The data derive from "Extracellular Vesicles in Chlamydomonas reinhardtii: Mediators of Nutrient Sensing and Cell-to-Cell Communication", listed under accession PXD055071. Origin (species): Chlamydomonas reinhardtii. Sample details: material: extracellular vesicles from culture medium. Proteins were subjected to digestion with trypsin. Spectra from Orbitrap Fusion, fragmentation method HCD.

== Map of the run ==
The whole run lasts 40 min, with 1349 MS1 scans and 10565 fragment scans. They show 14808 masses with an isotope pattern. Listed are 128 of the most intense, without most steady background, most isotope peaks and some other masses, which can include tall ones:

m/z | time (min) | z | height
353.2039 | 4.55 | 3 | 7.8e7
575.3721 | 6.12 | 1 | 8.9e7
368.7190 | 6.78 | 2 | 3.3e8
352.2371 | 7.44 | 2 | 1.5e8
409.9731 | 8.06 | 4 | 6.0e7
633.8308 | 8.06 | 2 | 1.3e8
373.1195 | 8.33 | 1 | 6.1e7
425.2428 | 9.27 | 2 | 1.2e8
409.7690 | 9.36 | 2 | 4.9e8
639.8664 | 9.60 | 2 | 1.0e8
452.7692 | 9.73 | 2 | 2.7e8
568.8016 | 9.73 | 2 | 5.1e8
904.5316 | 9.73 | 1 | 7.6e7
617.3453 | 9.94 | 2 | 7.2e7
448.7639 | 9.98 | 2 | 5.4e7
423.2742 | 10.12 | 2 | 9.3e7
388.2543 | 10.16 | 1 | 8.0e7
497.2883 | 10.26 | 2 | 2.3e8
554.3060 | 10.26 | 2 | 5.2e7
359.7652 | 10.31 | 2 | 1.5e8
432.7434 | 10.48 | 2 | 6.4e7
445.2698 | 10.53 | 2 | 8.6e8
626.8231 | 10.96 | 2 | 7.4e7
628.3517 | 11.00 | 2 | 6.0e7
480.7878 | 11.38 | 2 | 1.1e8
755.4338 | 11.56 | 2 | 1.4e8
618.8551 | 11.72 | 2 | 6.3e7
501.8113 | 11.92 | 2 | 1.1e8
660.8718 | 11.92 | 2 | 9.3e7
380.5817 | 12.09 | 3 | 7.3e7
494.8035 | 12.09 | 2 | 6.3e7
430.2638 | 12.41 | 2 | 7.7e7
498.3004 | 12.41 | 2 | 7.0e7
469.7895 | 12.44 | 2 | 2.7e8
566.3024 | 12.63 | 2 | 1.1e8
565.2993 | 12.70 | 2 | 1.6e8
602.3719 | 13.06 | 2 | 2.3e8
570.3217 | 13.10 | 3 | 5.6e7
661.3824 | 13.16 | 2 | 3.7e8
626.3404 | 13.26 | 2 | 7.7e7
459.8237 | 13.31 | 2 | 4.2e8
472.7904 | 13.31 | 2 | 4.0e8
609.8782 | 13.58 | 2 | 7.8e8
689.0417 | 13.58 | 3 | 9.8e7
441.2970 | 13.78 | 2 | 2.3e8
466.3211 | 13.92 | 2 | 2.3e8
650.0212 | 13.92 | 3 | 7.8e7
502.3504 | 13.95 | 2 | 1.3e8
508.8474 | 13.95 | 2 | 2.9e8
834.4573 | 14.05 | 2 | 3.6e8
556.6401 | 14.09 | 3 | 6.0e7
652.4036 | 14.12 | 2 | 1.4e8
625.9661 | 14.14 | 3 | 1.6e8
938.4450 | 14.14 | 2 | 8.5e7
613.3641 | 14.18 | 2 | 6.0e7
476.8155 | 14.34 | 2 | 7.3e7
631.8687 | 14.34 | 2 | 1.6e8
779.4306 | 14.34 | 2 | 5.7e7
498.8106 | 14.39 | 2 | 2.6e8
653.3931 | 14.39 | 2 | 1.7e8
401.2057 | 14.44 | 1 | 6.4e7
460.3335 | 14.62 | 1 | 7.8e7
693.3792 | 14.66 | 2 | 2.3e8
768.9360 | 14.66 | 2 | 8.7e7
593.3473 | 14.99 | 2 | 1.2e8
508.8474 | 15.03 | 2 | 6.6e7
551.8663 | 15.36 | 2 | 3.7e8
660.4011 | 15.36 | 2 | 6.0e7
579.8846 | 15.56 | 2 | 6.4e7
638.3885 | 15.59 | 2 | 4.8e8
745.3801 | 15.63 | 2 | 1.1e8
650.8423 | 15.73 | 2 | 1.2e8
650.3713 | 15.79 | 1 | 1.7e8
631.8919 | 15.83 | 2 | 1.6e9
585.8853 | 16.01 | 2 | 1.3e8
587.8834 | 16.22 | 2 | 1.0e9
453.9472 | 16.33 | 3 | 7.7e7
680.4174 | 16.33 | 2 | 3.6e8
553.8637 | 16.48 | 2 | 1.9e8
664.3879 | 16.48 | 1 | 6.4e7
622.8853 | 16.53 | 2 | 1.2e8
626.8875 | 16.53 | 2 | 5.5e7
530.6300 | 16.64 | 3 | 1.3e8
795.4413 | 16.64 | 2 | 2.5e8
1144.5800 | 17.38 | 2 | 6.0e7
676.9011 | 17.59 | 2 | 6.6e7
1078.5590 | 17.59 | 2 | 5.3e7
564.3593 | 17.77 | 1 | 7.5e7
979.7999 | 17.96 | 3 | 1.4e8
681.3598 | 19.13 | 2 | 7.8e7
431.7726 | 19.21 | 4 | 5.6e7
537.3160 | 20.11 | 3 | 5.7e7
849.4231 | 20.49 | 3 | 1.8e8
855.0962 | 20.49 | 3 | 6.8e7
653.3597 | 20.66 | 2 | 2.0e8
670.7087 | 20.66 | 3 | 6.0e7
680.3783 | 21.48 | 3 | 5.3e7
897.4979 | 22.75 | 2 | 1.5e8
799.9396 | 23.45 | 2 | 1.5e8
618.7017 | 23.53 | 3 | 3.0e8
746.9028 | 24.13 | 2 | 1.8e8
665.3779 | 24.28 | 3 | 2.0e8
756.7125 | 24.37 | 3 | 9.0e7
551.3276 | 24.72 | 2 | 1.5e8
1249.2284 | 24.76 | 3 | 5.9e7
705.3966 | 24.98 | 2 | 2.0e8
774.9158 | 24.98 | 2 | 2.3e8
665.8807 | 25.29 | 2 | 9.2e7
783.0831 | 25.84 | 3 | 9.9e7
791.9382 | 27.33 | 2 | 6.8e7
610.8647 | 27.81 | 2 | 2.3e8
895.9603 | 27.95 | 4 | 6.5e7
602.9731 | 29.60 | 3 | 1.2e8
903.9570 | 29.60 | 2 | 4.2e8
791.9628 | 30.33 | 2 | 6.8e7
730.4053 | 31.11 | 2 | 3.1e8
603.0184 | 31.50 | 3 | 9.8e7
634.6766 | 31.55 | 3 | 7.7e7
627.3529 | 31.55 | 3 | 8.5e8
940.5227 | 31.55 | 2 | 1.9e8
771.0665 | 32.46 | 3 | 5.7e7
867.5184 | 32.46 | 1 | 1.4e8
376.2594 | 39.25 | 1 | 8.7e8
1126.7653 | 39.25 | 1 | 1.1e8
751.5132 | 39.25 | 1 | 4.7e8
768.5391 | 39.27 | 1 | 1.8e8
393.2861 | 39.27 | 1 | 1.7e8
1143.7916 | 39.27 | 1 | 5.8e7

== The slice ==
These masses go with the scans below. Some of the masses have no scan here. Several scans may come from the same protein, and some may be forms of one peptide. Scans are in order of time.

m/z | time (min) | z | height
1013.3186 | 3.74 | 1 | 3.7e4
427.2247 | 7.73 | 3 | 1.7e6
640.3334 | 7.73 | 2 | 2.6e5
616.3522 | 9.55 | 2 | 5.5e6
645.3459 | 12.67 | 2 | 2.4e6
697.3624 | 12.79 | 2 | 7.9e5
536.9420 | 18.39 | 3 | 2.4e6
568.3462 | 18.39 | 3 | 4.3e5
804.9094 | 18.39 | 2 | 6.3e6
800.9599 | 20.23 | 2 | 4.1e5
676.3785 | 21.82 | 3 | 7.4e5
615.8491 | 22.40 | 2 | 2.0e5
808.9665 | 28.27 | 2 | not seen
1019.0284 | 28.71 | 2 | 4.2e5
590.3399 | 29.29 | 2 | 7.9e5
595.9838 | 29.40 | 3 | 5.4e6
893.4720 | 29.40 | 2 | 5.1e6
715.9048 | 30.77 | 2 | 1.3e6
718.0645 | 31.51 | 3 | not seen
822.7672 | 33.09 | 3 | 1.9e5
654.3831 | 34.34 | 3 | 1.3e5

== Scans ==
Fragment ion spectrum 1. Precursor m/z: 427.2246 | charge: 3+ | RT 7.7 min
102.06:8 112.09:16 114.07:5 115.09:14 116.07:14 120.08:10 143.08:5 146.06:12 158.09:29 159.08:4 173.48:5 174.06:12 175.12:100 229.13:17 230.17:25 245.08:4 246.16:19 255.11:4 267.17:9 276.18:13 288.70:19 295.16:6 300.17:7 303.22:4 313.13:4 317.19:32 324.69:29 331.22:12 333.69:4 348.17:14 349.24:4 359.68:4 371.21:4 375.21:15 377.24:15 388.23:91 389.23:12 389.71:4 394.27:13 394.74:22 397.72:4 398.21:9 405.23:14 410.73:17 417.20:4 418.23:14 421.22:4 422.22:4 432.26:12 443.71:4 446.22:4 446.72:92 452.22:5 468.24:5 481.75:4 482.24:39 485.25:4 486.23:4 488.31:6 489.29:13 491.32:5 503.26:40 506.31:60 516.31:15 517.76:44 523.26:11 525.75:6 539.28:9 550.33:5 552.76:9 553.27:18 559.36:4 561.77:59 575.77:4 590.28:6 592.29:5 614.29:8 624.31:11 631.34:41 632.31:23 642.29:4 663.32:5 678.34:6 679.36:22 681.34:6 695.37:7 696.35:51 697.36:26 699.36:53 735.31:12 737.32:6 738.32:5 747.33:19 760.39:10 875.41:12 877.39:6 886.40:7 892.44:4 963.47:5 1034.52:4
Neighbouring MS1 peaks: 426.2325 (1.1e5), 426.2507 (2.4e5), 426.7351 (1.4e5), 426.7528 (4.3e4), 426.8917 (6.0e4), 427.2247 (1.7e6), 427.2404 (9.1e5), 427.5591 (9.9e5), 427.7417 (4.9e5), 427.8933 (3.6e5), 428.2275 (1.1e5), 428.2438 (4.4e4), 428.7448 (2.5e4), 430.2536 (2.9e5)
Leading candidate: [TMT6plex]-FRDEDAAAR
Certainty: near certain, 99%
Lower-ranked matches: -
From: Uncharacterized protein (CHLRE_06g250950v5, A8HYQ9)
Interpreted peaks: {"imm(E)": 102.06, "imm(R-NH3)": 112.09, "internal AA-CO": 115.09, "imm(F)": 120.08, "internal AA": 143.08, "y(1)-NH3": 158.09, "y(1)": 175.12, "y(2)-NH3": 229.13, "whole tag": 230.17, "internal DE": 245.08, "y(2)": 246.16, "b(2)²⁺": 267.17, "y(3)-NH3": 300.17, "y(3)": 317.19, "b(3)²⁺": 324.69, "a(1)": 349.24, "y(4)-NH3": 371.21, "b(1)": 377.24, "y(4)": 388.23, "prec-H2O³⁺": 421.22, "y(8)-NH3²⁺": 443.71, "b(5)²⁺": 446.72, "y(8)²⁺": 452.22, "b(6)²⁺": 482.24, "y(5)-H2O": 485.25, "y(5)-NH3": 486.23, "y(5)": 503.26, "b(2)-NH3": 516.31, "b(7)²⁺": 517.76, "y(6)-H2O": 614.29, "b(3)-NH3": 631.34, "y(7)": 747.33, "b(4)-NH3": 760.39, "b(5)-NH3": 875.41, "y(8)-NH3": 886.40, "b(5)": 892.44, "b(6)": 963.47, "b(7)": 1034.52}

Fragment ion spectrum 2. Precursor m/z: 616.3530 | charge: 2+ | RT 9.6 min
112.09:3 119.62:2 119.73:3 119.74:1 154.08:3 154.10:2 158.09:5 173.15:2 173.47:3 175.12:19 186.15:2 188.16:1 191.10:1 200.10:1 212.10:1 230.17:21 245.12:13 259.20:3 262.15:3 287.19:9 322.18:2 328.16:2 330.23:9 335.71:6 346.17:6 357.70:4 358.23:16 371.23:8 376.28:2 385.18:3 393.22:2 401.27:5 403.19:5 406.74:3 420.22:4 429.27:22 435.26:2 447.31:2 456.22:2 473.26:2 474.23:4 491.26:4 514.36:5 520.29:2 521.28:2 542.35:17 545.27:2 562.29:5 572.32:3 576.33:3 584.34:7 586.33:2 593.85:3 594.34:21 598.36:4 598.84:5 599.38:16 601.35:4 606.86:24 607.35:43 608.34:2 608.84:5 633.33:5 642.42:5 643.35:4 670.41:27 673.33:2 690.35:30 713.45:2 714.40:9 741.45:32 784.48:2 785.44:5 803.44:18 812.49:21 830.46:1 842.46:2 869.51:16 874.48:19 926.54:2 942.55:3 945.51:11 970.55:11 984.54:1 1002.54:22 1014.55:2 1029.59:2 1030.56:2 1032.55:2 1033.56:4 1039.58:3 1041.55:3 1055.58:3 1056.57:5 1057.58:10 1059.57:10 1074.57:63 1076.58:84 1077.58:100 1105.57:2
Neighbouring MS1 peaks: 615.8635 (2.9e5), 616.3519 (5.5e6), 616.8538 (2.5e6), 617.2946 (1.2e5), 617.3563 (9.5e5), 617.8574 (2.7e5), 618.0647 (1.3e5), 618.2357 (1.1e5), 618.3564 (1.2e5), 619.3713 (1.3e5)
Leading candidate: [TMT6plex]-GAALGAAAGTSR
Certainty: near certain, 99%
Lower-ranked matches: -
From: 5-methyltetrahydropteroyltriglutamate--homocysteine S-methyltransferase (CHLRE_03g180750v5, A8JH37)
Interpreted peaks: {"imm(R-NH3)": 112.09, "y(1)-NH3": 158.09, "y(1)": 175.12, "internal GAA": 200.10, "whole tag": 230.17, "y(2)-NH3": 245.12, "a(1)": 259.20, "y(2)": 262.15, "b(1)": 287.19, "a(2)": 330.23, "y(3)-NH3": 346.17, "b(2)": 358.23, "y(9)-H2O²⁺": 393.22, "a(3)": 401.27, "y(4)-NH3": 403.19, "y(4)": 420.22, "b(3)": 429.27, "y(11)²⁺": 473.26, "y(5)-NH3": 474.23, "y(5)": 491.26, "a(4)": 514.36, "b(4)": 542.35, "y(6)-NH3": 545.27, "y(6)": 562.29, "b(5)": 599.38, "prec-H2O²⁺": 607.35, "y(7)": 633.33, "a(6)": 642.42, "b(6)": 670.41, "y(8)-NH3": 673.33, "y(8)": 690.35, "a(7)": 713.45, "b(7)": 741.45, "y(9)-H2O": 785.44, "y(9)": 803.44, "b(8)": 812.49, "b(9)": 869.51, "y(10)": 874.48, "y(11)": 945.51, "b(10)": 970.55, "a(11)": 1029.59, "b(11)-H2O": 1039.58, "b(11)": 1057.58}

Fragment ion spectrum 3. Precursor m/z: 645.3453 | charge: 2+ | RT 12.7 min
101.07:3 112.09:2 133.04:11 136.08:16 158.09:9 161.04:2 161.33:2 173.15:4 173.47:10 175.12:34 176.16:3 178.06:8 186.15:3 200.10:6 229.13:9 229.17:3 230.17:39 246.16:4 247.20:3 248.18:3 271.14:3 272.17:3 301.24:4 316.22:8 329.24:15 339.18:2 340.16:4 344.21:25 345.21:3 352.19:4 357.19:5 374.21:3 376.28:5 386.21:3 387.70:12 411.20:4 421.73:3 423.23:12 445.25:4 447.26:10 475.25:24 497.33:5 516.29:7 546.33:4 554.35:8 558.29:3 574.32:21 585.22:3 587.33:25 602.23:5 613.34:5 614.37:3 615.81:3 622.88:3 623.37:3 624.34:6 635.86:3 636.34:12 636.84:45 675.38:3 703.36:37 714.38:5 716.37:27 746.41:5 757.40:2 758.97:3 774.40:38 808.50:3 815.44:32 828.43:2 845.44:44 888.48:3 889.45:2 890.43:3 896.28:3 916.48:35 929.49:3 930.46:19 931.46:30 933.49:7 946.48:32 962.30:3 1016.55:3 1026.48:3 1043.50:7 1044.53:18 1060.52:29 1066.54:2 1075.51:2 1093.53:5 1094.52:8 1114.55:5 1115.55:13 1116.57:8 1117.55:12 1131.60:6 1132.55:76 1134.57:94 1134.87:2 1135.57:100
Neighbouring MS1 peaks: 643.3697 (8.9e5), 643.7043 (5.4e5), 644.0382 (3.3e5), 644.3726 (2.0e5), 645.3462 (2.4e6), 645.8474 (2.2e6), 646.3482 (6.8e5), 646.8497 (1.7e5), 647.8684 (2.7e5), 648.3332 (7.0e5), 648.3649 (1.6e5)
Leading candidate: [TMT6plex]-NMVEAAAQAR
Certainty: near certain, 99%
Lower-ranked matches: -
From: 5-methyltetrahydropteroyltriglutamate--homocysteine S-methyltransferase (CHLRE_03g180750v5, A8JH37)
Interpreted peaks: {"imm(Q)": 101.07, "imm(R-NH3)": 112.09, "y(1)-NH3": 158.09, "y(1)": 175.12, "internal AQ": 200.10, "y(2)-NH3": 229.13, "whole tag": 230.17, "y(2)": 246.16, "internal AAQ": 271.14, "a(1)": 316.22, "b(1)": 344.21, "y(3)-NH3": 357.19, "y(3)": 374.21, "y(4)": 445.25, "a(2)": 447.26, "b(2)": 475.25, "y(5)": 516.29, "a(3)": 546.33, "b(3)": 574.32, "y(6)": 587.33, "prec-H2O²⁺": 636.34, "prec-NH3²⁺": 636.84, "b(4)": 703.36, "y(7)": 716.37, "a(5)": 746.41, "b(5)": 774.40, "y(8)": 815.44, "b(6)": 845.44, "a(7)": 888.48, "b(7)": 916.48, "y(9)": 946.48, "b(8)": 1044.53}

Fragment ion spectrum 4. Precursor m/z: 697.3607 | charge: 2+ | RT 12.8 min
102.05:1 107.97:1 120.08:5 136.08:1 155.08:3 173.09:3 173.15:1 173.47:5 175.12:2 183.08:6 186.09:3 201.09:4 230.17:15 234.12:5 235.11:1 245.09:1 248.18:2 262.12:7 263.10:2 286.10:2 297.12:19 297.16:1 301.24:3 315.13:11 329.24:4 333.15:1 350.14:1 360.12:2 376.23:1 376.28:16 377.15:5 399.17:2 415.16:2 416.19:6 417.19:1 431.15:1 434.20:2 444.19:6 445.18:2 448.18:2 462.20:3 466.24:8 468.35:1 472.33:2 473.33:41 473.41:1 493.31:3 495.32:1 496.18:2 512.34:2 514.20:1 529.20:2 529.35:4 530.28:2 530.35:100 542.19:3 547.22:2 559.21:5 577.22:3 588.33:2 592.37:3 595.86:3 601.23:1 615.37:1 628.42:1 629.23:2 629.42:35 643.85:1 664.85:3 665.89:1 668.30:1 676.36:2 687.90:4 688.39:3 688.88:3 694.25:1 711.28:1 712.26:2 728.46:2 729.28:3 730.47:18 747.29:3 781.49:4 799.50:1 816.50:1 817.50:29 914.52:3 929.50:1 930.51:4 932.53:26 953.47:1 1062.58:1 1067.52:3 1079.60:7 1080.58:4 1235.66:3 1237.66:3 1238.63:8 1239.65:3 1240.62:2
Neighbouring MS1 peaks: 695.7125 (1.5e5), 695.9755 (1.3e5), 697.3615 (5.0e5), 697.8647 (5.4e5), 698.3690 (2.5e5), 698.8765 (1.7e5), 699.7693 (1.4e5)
Leading candidate: EANFDSTVGPK[TMT6plex]
Certainty: near certain, 99%
Lower-ranked matches: -
From: Photosystem I reaction center subunit V, chloroplastic (PSAG, P14224)
Interpreted peaks: {"a(1)": 102.05, "imm(F)": 120.08, "internal GP": 155.08, "a(2)": 173.09, "b(2)-H2O": 183.08, "internal AN": 186.09, "b(2)": 201.09, "whole tag": 230.17, "internal NF-CO": 234.12, "internal FD-CO": 235.11, "internal NF": 262.12, "internal FD": 263.10, "b(3)-H2O": 297.12, "b(3)": 315.13, "internal ANF": 333.15, "internal FDS": 350.14, "y(1)": 376.28, "internal NFD": 377.15, "a(4)": 434.20, "b(4)-H2O": 444.19, "internal ANFD": 448.18, "b(4)": 462.20, "y(2)": 473.33, "y(3)-H2O": 512.34, "y(3)": 530.35, "b(5)-H2O": 559.21, "b(5)": 577.22, "y(4)": 629.42, "y(5)": 730.47, "b(7)-H2O": 747.29, "y(6)-H2O": 799.50, "y(6)": 817.50, "y(7)": 932.53, "y(8)": 1079.60}

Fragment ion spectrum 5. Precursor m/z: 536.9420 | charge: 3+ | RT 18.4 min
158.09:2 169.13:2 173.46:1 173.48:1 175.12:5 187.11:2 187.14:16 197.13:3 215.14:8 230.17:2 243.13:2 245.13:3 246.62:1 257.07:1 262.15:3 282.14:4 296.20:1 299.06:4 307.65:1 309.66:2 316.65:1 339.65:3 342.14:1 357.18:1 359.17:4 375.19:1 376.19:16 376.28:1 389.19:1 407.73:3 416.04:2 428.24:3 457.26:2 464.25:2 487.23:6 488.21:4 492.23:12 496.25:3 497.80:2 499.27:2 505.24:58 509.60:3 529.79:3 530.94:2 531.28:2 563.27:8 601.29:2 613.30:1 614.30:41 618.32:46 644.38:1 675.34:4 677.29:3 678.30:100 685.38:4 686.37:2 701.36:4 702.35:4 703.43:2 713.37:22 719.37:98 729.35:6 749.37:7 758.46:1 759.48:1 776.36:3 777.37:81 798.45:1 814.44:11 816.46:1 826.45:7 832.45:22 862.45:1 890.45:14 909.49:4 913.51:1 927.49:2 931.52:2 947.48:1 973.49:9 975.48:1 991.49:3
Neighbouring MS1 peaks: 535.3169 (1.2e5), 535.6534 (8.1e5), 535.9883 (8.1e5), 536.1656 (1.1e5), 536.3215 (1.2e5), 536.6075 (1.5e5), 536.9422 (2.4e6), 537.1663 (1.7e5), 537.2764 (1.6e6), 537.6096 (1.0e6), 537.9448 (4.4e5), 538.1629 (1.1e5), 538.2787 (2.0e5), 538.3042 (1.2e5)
Leading candidate: [TMT6plex]-M[Oxidation]DADVLTIENSR
Certainty: near certain, 99%
Lower-ranked matches: -
From: 5-methyltetrahydropteroyltriglutamate--homocysteine S-methyltransferase (CHLRE_03g180750v5, A8JH37)
Interpreted peaks: {"y(1)-NH3": 158.09, "y(1)": 175.12, "internal LT-CO": 187.14, "internal LT-H2O": 197.13, "internal LT": 215.14, "whole tag": 230.17, "internal IE": 243.13, "y(2)-NH3": 245.13, "y(2)": 262.15, "y(5)²⁺": 309.66, "internal IEN": 357.18, "y(3)-NH3": 359.17, "y(3)": 376.19, "y(7)-H2O²⁺": 407.73, "b(2)-CH4SO": 428.24, "y(8)-H2O²⁺": 457.26, "y(4)-H2O": 487.23, "y(4)-NH3": 488.21, "b(2)": 492.23, "b(3)-CH4SO": 499.27, "y(4)": 505.24, "prec-H2O³⁺": 530.94, "prec-H2O³⁺ isotope": 531.28, "b(3)": 563.27, "y(5)-NH3": 601.29, "b(4)-CH4SO": 614.30, "y(5)": 618.32, "b(4)": 678.30, "y(6)-H2O": 701.36, "b(5)-CH4SO": 713.37, "y(6)": 719.37, "a(5)": 749.37, "b(5)": 777.37, "y(7)-H2O": 814.44, "b(6)-CH4SO": 826.45, "y(7)": 832.45, "a(6)": 862.45, "b(6)": 890.45, "y(8)-H2O": 913.51, "y(8)": 931.52, "b(7)-H2O": 973.49, "b(7)": 991.49}

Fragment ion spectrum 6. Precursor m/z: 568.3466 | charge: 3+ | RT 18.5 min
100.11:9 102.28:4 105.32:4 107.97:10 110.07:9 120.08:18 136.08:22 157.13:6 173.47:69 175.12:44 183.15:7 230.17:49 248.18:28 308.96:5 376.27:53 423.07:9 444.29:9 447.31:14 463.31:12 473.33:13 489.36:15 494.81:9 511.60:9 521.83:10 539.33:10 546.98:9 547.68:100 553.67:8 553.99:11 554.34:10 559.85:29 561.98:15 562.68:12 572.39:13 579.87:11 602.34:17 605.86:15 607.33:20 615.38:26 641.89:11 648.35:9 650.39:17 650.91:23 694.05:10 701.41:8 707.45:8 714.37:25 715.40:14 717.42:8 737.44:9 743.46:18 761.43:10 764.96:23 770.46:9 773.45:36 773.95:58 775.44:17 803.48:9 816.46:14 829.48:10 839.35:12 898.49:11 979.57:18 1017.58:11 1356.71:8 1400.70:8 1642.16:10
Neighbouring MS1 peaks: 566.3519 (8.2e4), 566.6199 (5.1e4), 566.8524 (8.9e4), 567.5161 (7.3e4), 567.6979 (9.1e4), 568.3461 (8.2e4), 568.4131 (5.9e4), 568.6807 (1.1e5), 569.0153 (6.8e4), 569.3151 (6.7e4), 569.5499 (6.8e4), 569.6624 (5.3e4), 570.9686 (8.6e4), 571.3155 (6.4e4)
Leading candidate: [TMT6plex]-K[TMT6plex]VNSTLGAALDR
Certainty: very likely, 90%
Lower-ranked matches: -
From: Uncharacterized protein (CHLRE_06g280900v5, A8J213)
Interpreted peaks: {"y(1)": 175.12, "whole tag": 230.17, "b(4)²⁺": 444.29, "b(5)²⁺": 494.81, "b(7)²⁺": 579.87, "y(6)": 602.34, "b(8)²⁺": 615.38, "b(9)-H2O²⁺": 641.89, "b(9)²⁺": 650.91, "b(10)²⁺": 707.45, "y(7)": 715.40, "b(11)²⁺": 764.96, "y(8)": 816.46}

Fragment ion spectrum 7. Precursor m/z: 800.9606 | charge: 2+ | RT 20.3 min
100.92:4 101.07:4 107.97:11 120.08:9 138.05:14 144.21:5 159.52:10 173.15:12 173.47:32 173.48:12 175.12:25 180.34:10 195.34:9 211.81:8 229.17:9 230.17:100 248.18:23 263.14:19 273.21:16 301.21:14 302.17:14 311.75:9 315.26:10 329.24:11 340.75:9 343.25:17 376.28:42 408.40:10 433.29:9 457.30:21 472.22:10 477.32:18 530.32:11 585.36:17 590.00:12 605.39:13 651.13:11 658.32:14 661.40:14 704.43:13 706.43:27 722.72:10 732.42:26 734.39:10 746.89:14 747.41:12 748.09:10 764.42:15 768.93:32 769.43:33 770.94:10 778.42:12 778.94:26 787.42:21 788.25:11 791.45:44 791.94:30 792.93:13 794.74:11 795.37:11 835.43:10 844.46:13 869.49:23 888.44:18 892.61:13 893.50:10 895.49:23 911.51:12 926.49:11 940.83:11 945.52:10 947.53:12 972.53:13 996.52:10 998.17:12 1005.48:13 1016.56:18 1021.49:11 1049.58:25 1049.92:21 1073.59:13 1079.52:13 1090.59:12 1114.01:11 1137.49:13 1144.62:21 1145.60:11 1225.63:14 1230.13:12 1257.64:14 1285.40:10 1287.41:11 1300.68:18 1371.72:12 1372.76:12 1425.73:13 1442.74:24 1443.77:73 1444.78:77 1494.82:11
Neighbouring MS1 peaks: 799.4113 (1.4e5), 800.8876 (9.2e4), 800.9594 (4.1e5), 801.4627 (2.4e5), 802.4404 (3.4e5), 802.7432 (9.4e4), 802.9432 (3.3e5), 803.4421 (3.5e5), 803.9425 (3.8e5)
Leading candidate: [TMT6plex]-AGVQFYTQTK[TMT6plex]
Certainty: near certain, 99%
Lower-ranked matches: -
From: methylmalonate-semialdehyde dehydrogenase (CoA acylating) (CHLRE_16g675650v5, A8J3L9)
Interpreted peaks: {"imm(Q)": 101.07, "imm(F)": 120.08, "whole tag": 230.17, "a(1)": 273.21, "b(1)": 301.21, "y(1)": 376.28, "b(3)": 457.30, "y(2)": 477.32, "b(4)": 585.36, "y(3)": 605.39, "a(5)": 704.43, "y(4)": 706.43, "b(5)": 732.42, "prec-H2O²⁺": 791.94, "y(5)": 869.49, "b(6)": 895.49, "b(7)": 996.52, "y(6)": 1016.56, "y(7)": 1144.62, "b(9)": 1225.63}

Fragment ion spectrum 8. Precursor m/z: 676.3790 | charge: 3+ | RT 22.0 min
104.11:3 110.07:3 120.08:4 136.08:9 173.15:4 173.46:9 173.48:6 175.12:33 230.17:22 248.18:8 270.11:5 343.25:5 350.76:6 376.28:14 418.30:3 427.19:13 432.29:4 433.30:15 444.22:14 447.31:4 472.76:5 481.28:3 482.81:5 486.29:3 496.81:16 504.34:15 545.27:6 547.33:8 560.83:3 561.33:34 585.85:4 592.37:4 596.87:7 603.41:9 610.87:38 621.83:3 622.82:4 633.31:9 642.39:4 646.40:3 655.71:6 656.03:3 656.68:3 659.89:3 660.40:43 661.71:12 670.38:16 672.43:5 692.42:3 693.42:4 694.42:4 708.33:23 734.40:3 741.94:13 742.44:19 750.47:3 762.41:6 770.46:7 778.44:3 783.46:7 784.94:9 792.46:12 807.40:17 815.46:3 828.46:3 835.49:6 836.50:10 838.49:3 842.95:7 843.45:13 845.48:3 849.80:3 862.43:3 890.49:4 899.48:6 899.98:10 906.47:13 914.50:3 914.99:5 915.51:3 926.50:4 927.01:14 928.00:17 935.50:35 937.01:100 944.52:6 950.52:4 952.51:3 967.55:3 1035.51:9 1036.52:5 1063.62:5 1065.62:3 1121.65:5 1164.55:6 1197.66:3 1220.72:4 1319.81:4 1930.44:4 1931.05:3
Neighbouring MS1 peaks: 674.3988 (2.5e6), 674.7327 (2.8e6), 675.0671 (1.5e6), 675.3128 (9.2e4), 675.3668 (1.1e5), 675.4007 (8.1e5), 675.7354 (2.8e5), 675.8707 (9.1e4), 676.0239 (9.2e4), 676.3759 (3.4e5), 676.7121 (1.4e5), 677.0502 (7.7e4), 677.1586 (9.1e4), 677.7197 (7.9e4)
Leading candidate: [TMT6plex]-LK[TMT6plex]YEEVVYTPGDR
Certainty: near certain, 99%
Lower-ranked matches: -
From: B9 domain-containing protein 2 (CHLRE_03g196050v5, A8IWR1)
Interpreted peaks: {"imm(Y)": 136.08, "y(1)": 175.12, "whole tag": 230.17, "internal PGD": 270.11, "b(1)": 343.25, "b(2)²⁺": 350.76, "y(4)-NH3": 427.19, "b(3)²⁺": 432.29, "y(4)": 444.22, "b(4)²⁺": 496.81, "y(5)": 545.27, "b(5)²⁺": 561.33, "b(6)²⁺": 610.87, "b(7)²⁺": 660.40, "prec-H2O³⁺": 670.38, "y(6)": 708.33, "b(8)²⁺": 741.94, "b(8)²⁺ isotope": 742.44, "b(9)-H2O²⁺": 783.46, "b(9)²⁺": 792.46, "y(7)": 807.40, "y(12)²⁺": 842.95, "y(12)²⁺ isotope": 843.45, "y(8)": 906.47, "b(12)²⁺": 927.01, "y(9)": 1035.51, "b(5)": 1121.65, "y(10)": 1164.55, "b(6)": 1220.72, "b(7)": 1319.81}

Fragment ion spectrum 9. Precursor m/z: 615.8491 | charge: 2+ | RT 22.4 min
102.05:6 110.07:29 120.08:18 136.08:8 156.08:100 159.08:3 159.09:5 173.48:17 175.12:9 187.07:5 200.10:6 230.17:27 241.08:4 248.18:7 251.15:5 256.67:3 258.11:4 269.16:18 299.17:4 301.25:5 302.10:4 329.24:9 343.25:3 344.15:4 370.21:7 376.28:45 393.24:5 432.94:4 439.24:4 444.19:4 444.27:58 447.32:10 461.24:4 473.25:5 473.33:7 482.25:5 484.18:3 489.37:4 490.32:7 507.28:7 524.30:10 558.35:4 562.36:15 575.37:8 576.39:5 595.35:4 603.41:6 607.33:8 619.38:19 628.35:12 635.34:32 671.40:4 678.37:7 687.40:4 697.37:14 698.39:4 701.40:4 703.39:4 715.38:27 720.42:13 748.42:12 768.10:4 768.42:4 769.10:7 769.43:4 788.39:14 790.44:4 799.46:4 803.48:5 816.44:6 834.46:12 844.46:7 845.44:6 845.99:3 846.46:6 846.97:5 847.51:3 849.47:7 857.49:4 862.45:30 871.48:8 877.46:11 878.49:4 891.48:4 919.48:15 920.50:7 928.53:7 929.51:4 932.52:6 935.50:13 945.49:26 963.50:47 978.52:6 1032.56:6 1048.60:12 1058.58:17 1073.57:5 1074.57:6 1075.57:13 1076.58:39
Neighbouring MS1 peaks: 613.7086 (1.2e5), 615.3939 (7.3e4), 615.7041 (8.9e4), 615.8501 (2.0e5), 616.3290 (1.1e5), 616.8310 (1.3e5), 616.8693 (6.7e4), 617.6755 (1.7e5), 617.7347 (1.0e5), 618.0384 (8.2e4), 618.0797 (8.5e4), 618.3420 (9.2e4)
Leading candidate: none found

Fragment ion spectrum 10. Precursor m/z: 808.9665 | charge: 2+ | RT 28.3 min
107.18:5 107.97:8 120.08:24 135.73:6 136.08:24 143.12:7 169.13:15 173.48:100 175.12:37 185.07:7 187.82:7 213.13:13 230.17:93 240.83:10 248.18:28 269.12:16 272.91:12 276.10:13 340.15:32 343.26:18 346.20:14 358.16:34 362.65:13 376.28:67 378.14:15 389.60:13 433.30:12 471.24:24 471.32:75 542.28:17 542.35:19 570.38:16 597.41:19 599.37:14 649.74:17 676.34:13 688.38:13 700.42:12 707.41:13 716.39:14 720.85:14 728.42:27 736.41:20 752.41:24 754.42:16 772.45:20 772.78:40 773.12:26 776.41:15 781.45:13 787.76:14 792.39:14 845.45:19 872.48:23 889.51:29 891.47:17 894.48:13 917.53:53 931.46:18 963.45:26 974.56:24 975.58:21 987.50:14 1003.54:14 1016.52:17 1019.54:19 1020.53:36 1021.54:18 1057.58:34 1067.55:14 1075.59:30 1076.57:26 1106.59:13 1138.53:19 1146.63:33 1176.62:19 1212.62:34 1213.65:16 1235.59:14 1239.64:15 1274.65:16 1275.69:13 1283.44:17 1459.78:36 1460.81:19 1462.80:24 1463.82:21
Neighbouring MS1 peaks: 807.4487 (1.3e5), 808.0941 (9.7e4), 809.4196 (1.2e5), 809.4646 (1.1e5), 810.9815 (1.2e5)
Leading candidate: [TMT6plex]-IQAADYEPLLVR
Certainty: near certain, 98%
Lower-ranked matches: -
From: Uncharacterized protein (CHLRE_16g674515v5, A8J3B6)
Interpreted peaks: {"imm(Y)": 136.08, "y(1)": 175.12, "whole tag": 230.17, "b(1)": 343.26, "b(2)": 471.32, "b(3)": 542.35, "y(5)": 597.41, "a(5)": 700.42, "b(5)": 728.42, "y(7)-NH3": 872.48, "y(7)": 889.51, "b(6)": 891.47, "b(7)": 1020.53, "y(9)-H2O": 1057.58, "y(9)": 1075.59, "y(10)": 1146.63, "b(9)-NH3": 1213.65}

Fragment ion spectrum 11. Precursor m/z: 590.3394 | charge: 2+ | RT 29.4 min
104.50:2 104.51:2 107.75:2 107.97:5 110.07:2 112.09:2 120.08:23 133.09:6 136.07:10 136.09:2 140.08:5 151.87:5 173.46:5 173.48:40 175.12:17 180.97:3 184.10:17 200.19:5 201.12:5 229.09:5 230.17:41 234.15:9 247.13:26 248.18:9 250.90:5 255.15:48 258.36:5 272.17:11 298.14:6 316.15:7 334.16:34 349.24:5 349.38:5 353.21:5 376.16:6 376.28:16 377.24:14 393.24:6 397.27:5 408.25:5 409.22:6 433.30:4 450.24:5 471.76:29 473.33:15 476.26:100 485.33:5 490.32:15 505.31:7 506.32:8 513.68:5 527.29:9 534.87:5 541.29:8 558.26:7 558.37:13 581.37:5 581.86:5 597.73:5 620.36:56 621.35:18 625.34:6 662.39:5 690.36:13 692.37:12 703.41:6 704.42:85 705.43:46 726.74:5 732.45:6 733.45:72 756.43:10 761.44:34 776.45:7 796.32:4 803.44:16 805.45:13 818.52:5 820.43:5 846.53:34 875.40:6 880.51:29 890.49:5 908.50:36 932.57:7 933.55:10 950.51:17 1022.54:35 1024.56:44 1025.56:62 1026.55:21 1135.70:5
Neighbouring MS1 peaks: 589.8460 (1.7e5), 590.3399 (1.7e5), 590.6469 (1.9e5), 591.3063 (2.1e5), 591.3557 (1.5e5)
Leading candidate: [TMT6plex]-FLVDGFPR
Certainty: near certain, 98%
Lower-ranked matches: -
From: Guanylate kinase 1 (CHLRE_08g377350v5, A0A2K3DHS7)
Interpreted peaks: {"imm(R-NH3)": 112.09, "imm(F)": 120.08, "y(1)": 175.12, "whole tag": 230.17, "y(2)-NH3": 255.15, "y(2)": 272.17, "a(1)": 349.24, "b(1)": 377.24, "y(4)": 476.26, "b(2)": 490.32, "y(6)": 690.36, "b(4)": 704.42, "a(5)": 733.45, "b(5)": 761.44, "y(7)": 803.44, "a(6)": 880.51, "b(6)-H2O": 890.49, "b(6)": 908.50}

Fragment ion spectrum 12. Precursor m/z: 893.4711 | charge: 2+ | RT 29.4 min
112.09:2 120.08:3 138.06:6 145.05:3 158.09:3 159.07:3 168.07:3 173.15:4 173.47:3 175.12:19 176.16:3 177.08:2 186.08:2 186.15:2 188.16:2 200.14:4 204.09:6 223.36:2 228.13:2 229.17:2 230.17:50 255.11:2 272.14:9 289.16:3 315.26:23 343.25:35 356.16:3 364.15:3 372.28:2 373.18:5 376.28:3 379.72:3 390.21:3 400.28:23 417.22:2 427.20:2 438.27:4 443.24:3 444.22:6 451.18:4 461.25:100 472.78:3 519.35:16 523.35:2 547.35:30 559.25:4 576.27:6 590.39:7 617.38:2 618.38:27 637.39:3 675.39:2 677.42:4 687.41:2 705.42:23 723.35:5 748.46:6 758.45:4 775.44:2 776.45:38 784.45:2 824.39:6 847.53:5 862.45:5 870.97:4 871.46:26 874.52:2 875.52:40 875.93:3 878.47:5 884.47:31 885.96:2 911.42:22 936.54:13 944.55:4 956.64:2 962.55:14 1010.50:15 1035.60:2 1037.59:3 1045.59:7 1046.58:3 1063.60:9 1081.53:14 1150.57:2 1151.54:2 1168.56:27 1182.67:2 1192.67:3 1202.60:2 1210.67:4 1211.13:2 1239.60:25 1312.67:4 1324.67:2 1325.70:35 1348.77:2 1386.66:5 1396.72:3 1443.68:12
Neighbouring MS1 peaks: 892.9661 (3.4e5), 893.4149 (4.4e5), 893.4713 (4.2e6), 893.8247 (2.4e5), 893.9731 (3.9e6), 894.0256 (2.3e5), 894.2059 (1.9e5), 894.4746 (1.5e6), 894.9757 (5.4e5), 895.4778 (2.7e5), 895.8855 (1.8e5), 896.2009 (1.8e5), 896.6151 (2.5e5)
Leading candidate: [TMT6plex]-LGFASAVSTFDATNR
Certainty: near certain, 99%
Lower-ranked matches: -
From: Peptidase M11 gametolysin domain-containing protein (CHLRE_05g232600v5, A0A2K3DRV8)
Interpreted peaks: {"imm(R-NH3)": 112.09, "imm(F)": 120.08, "y(1)-NH3": 158.09, "y(1)": 175.12, "whole tag": 230.17, "y(2)-NH3": 272.14, "y(2)": 289.16, "a(1)": 315.26, "b(1)": 343.25, "internal TFD": 364.15, "a(2)": 372.28, "y(3)-NH3": 373.18, "y(3)": 390.21, "b(2)": 400.28, "y(4)-H2O": 443.24, "y(4)-NH3": 444.22, "internal STFD": 451.18, "y(4)": 461.25, "a(3)": 519.35, "b(3)": 547.35, "y(5)-NH3": 559.25, "y(5)": 576.27, "a(4)": 590.39, "b(4)": 618.38, "a(5)": 677.42, "b(5)-H2O": 687.41, "b(5)": 705.42, "y(6)": 723.35, "a(6)": 748.46, "b(6)-H2O": 758.45, "b(6)": 776.45, "y(7)": 824.39, "b(7)": 875.52, "prec-H2O²⁺": 884.47, "y(8)": 911.42, "b(8)-H2O": 944.55, "b(8)": 962.55, "y(9)": 1010.50, "a(9)": 1035.60, "b(9)-H2O": 1045.59, "b(9)": 1063.60, "y(10)": 1081.53, "y(11)-NH3": 1151.54, "y(11)": 1168.56, "a(10)": 1182.67, "b(10)": 1210.67, "y(12)": 1239.60, "b(11)": 1325.70, "y(13)": 1386.66, "y(14)": 1443.68}

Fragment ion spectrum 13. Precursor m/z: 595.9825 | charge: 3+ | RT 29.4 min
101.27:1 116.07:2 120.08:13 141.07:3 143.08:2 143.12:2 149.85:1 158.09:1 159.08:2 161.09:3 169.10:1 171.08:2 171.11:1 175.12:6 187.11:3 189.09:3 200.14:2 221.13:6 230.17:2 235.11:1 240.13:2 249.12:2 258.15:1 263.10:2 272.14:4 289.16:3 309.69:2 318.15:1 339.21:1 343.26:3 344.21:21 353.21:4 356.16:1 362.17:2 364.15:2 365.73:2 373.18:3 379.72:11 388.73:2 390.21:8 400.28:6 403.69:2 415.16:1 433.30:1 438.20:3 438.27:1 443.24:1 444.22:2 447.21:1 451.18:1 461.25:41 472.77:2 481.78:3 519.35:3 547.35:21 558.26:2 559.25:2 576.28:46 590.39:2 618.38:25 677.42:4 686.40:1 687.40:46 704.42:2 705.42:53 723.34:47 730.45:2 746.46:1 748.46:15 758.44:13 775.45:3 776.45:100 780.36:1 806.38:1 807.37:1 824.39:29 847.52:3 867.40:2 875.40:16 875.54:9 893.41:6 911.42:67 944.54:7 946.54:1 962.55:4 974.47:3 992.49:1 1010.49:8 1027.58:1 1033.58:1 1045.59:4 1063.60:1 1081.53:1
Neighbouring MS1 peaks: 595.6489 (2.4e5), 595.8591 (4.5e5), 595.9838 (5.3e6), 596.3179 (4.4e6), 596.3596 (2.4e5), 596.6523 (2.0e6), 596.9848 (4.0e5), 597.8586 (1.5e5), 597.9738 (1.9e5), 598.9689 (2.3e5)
The same neutral mass as scan 12, at another charge and at about the same time. Shared peaks include scan 12's y(3), y(4), y(5), y(6), y(7), y(8), y(9) and y(10).
Leading candidate: [TMT6plex]-LGFASAVSTFDATNR
Certainty: near certain, 99%
Lower-ranked matches: -
From: Peptidase M11 gametolysin domain-containing protein (CHLRE_05g232600v5, A0A2K3DRV8)
Interpreted peaks: {"imm(F)": 120.08, "internal AS-H2O": 141.07, "internal AV-CO": 143.12, "y(1)-NH3": 158.09, "internal AS": 159.08, "internal ST-CO": 161.09, "internal VS-H2O": 169.10, "internal ST-H2O": 171.08, "internal AV": 171.11, "y(1)": 175.12, "internal VS": 187.11, "internal ST": 189.09, "internal TF-CO": 221.13, "whole tag": 230.17, "internal FD-CO": 235.11, "internal SAV-H2O": 240.13, "internal TF": 249.12, "internal SAV": 258.15, "internal FD": 263.10, "y(2)-NH3": 272.14, "y(2)": 289.16, "b(1)": 343.26, "y(6)²⁺": 362.17, "internal TFD": 364.15, "y(3)-NH3": 373.18, "y(3)": 390.21, "b(2)": 400.28, "y(7)-H2O²⁺": 403.69, "y(4)-H2O": 443.24, "y(4)-NH3": 444.22, "y(8)-H2O²⁺": 447.21, "internal STFD": 451.18, "y(4)": 461.25, "a(3)": 519.35, "b(3)": 547.35, "y(5)-H2O": 558.26, "y(5)-NH3": 559.25, "y(5)": 576.28, "a(4)": 590.39, "b(4)": 618.38, "a(5)": 677.42, "b(5)-H2O": 687.40, "b(5)": 705.42, "y(6)": 723.34, "a(6)": 748.46, "b(6)-H2O": 758.44, "b(6)": 776.45, "y(7)-H2O": 806.38, "y(7)-NH3": 807.37, "y(7)": 824.39, "y(8)-H2O": 893.41, "y(8)": 911.42, "b(8)-H2O": 944.54, "b(8)": 962.55, "y(9)-H2O": 992.49, "y(9)": 1010.49, "b(9)-H2O": 1045.59, "b(9)": 1063.60, "y(10)": 1081.53}

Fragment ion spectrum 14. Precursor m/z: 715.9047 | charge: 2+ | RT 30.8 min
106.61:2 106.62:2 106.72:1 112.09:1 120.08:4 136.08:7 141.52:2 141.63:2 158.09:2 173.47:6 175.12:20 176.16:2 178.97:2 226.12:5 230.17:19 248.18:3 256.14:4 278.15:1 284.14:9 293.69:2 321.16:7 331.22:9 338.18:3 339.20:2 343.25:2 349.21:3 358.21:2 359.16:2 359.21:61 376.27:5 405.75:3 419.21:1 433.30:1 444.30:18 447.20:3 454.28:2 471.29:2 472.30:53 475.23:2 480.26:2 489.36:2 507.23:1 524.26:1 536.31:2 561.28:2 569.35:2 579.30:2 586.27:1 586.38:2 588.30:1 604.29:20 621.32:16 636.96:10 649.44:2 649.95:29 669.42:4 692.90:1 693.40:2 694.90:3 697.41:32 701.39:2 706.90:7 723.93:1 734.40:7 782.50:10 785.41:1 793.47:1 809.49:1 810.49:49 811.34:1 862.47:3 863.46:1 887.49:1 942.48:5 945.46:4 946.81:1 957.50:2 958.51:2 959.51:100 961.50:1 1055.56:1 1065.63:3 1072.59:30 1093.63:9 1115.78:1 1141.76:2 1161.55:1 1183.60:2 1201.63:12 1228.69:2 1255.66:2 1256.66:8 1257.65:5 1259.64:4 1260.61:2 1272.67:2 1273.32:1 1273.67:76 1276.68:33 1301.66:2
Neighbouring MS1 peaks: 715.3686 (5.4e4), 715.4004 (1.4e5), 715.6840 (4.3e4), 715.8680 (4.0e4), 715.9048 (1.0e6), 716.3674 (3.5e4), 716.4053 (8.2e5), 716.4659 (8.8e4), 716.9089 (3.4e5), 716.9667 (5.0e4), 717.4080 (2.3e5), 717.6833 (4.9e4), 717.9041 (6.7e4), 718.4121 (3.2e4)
Leading candidate: [TMT6plex]-EIPQLPWYR
Certainty: near certain, 99%
Lower-ranked matches: -
From: Transmembrane 9 superfamily member (CHLRE_01g024350v5, A8HQ21)
Interpreted peaks: {"imm(R-NH3)": 112.09, "imm(Y)": 136.08, "y(1)-NH3": 158.09, "y(1)": 175.12, "internal PQ": 226.12, "whole tag": 230.17, "internal PW-CO": 256.14, "internal PW": 284.14, "y(2)-NH3": 321.16, "a(1)": 331.22, "y(2)": 338.18, "internal IPQ": 339.20, "b(1)": 359.21, "a(2)": 444.30, "internal PWY": 447.20, "b(2)": 472.30, "y(7)²⁺": 480.26, "y(3)-NH3": 507.23, "b(3)": 569.35, "y(4)-NH3": 604.29, "y(4)": 621.32, "b(4)": 697.41, "prec-H2O²⁺": 706.90, "y(5)": 734.40, "a(5)": 782.50, "b(5)-NH3": 793.47, "b(5)": 810.49, "y(6)": 862.47, "y(7)-NH3": 942.48, "y(7)": 959.51, "y(8)-NH3": 1055.56, "a(7)": 1065.63, "y(8)": 1072.59, "b(7)": 1093.63}

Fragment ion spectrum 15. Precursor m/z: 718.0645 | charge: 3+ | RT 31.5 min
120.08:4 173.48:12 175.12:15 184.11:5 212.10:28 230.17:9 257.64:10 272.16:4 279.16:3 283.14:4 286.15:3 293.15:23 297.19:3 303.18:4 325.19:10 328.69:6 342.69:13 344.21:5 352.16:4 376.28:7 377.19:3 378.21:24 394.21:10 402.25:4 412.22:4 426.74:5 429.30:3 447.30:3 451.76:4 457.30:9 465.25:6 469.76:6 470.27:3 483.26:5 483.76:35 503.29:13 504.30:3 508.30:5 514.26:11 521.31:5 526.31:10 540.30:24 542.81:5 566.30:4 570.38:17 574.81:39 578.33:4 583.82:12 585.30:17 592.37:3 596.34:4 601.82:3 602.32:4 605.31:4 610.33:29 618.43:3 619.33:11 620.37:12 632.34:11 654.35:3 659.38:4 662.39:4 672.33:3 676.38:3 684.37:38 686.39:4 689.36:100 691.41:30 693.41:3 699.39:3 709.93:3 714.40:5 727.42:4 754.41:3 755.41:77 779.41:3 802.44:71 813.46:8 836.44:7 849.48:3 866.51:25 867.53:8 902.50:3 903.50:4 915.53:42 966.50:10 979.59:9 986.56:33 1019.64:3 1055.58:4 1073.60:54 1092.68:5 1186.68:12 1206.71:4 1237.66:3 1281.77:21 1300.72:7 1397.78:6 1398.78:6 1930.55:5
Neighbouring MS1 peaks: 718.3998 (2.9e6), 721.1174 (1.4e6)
Leading candidate: [TMT6plex]-M[Oxidation]HAVAPNLSALIGETVGAR
Certainty: near certain, 99%
Lower-ranked matches: -
From: Nucleolar protein 56 (CHLRE_12g525200v5, A0A2K3D4E7)
Interpreted peaks: {"y(1)": 175.12, "internal PN-CO": 184.11, "internal PN": 212.10, "whole tag": 230.17, "b(2)²⁺": 257.64, "internal LSA": 272.16, "internal APN": 283.14, "y(3)-NH3": 286.15, "b(3)²⁺": 293.15, "y(3)": 303.18, "internal PNL": 325.19, "b(4)²⁺": 342.69, "b(5)²⁺": 378.21, "y(4)": 402.25, "internal PNLS": 412.22, "b(6)²⁺": 426.74, "internal PNLSA": 483.26, "b(7)²⁺": 483.76, "y(5)": 503.29, "b(2)": 514.26, "b(8)²⁺": 540.30, "b(9)-H2O²⁺": 574.81, "b(9)²⁺": 583.82, "b(3)": 585.30, "internal PNLSAL": 596.34, "b(10)-H2O²⁺": 610.33, "b(10)²⁺": 619.33, "b(4)-CH4SO": 620.37, "y(6)": 632.34, "y(7)-NH3": 672.33, "b(4)": 684.37, "y(7)": 689.36, "b(5)-CH4SO": 691.41, "y(14)²⁺": 699.39, "b(5)": 755.41, "y(8)": 802.44, "b(7)-CH4SO": 902.50, "y(9)": 915.53, "b(7)": 966.50, "y(10)": 986.56, "y(11)-H2O": 1055.58, "y(11)": 1073.60, "y(12)": 1186.68, "b(10)": 1237.66, "y(13)": 1300.72, "y(14)": 1397.78, "y(14) isotope": 1398.78}

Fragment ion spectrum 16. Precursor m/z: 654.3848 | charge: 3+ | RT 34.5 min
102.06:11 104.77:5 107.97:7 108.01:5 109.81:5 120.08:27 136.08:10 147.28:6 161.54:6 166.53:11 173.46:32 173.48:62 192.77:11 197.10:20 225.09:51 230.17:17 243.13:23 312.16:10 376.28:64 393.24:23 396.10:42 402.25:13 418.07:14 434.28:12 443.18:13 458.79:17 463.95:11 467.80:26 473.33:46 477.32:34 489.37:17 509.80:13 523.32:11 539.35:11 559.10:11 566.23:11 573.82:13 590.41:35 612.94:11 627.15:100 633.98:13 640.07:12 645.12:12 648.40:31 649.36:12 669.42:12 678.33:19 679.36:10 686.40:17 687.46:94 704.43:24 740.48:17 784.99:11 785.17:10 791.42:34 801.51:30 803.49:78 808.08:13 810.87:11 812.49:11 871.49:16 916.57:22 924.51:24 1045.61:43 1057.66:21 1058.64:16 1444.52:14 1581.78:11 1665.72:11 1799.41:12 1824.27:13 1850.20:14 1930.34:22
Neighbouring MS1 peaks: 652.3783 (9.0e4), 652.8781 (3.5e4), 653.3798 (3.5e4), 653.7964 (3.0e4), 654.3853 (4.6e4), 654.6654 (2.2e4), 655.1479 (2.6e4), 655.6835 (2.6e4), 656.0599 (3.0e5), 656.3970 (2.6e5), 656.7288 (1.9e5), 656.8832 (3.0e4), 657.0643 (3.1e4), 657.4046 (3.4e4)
Leading candidate: unidentified

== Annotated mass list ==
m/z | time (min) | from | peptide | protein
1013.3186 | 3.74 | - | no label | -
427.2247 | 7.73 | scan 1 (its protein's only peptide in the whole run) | [TMT6plex]-FRDEDAAAR | Uncharacterized protein (A8HYQ9) (rests on one peptide)
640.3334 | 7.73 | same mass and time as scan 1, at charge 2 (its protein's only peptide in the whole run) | [TMT6plex]-FRDEDAAAR | Uncharacterized protein (A8HYQ9) (rests on one peptide)
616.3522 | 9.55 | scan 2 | [TMT6plex]-GAALGAAAGTSR | 5-methyltetrahydropteroyltriglutamate--homocysteine S-methyltransferase (A8JH37)
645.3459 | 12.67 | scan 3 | [TMT6plex]-NMVEAAAQAR | 5-methyltetrahydropteroyltriglutamate--homocysteine S-methyltransferase (A8JH37)
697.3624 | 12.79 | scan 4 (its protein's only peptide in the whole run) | EANFDSTVGPK[TMT6plex] | PSAG (rests on one peptide)
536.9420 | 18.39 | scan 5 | [TMT6plex]-M[Oxidation]DADVLTIENSR | 5-methyltetrahydropteroyltriglutamate--homocysteine S-methyltransferase (A8JH37)
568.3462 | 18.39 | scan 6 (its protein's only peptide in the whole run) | [TMT6plex]-K[TMT6plex]VNSTLGAALDR | Uncharacterized protein (A8J213) (rests on one peptide)
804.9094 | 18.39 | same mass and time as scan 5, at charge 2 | [TMT6plex]-M[Oxidation]DADVLTIENSR | 5-methyltetrahydropteroyltriglutamate--homocysteine S-methyltransferase (A8JH37)
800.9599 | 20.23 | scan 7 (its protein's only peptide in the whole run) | [TMT6plex]-AGVQFYTQTK[TMT6plex] | methylmalonate-semialdehyde dehydrogenase (CoA acylating) (A8J3L9) (rests on one peptide)
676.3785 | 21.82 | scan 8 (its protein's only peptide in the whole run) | [TMT6plex]-LK[TMT6plex]YEEVVYTPGDR | B9 domain-containing protein 2 (A8IWR1) (rests on one peptide)
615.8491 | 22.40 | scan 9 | no label | -
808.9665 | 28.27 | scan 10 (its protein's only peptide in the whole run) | [TMT6plex]-IQAADYEPLLVR | Uncharacterized protein (A8J3B6) (rests on one peptide)
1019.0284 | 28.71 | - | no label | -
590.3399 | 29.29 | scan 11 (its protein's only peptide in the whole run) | [TMT6plex]-FLVDGFPR | Guanylate kinase 1 (A0A2K3DHS7) (rests on one peptide)
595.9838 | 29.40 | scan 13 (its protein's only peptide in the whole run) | [TMT6plex]-LGFASAVSTFDATNR | Peptidase M11 gametolysin domain-containing protein (A0A2K3DRV8) (rests on one peptide)
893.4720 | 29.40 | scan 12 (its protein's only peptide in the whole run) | [TMT6plex]-LGFASAVSTFDATNR | Peptidase M11 gametolysin domain-containing protein (A0A2K3DRV8) (rests on one peptide)
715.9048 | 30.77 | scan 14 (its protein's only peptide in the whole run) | [TMT6plex]-EIPQLPWYR | Transmembrane 9 superfamily member (A8HQ21) (rests on one peptide)
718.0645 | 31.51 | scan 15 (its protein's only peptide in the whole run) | [TMT6plex]-M[Oxidation]HAVAPNLSALIGETVGAR | Nucleolar protein 56 (A0A2K3D4E7) (rests on one peptide)
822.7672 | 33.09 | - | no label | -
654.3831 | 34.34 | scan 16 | no label | -

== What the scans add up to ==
- Scans 2, 3 and 5: 3 peptides of 5-methyltetrahydropteroyltriglutamate--homocysteine S-methyltransferase (CHLRE_03g180750v5, A8JH37). These scans cover residues 676-687, 765-774 and 798-809 of its 815 residues.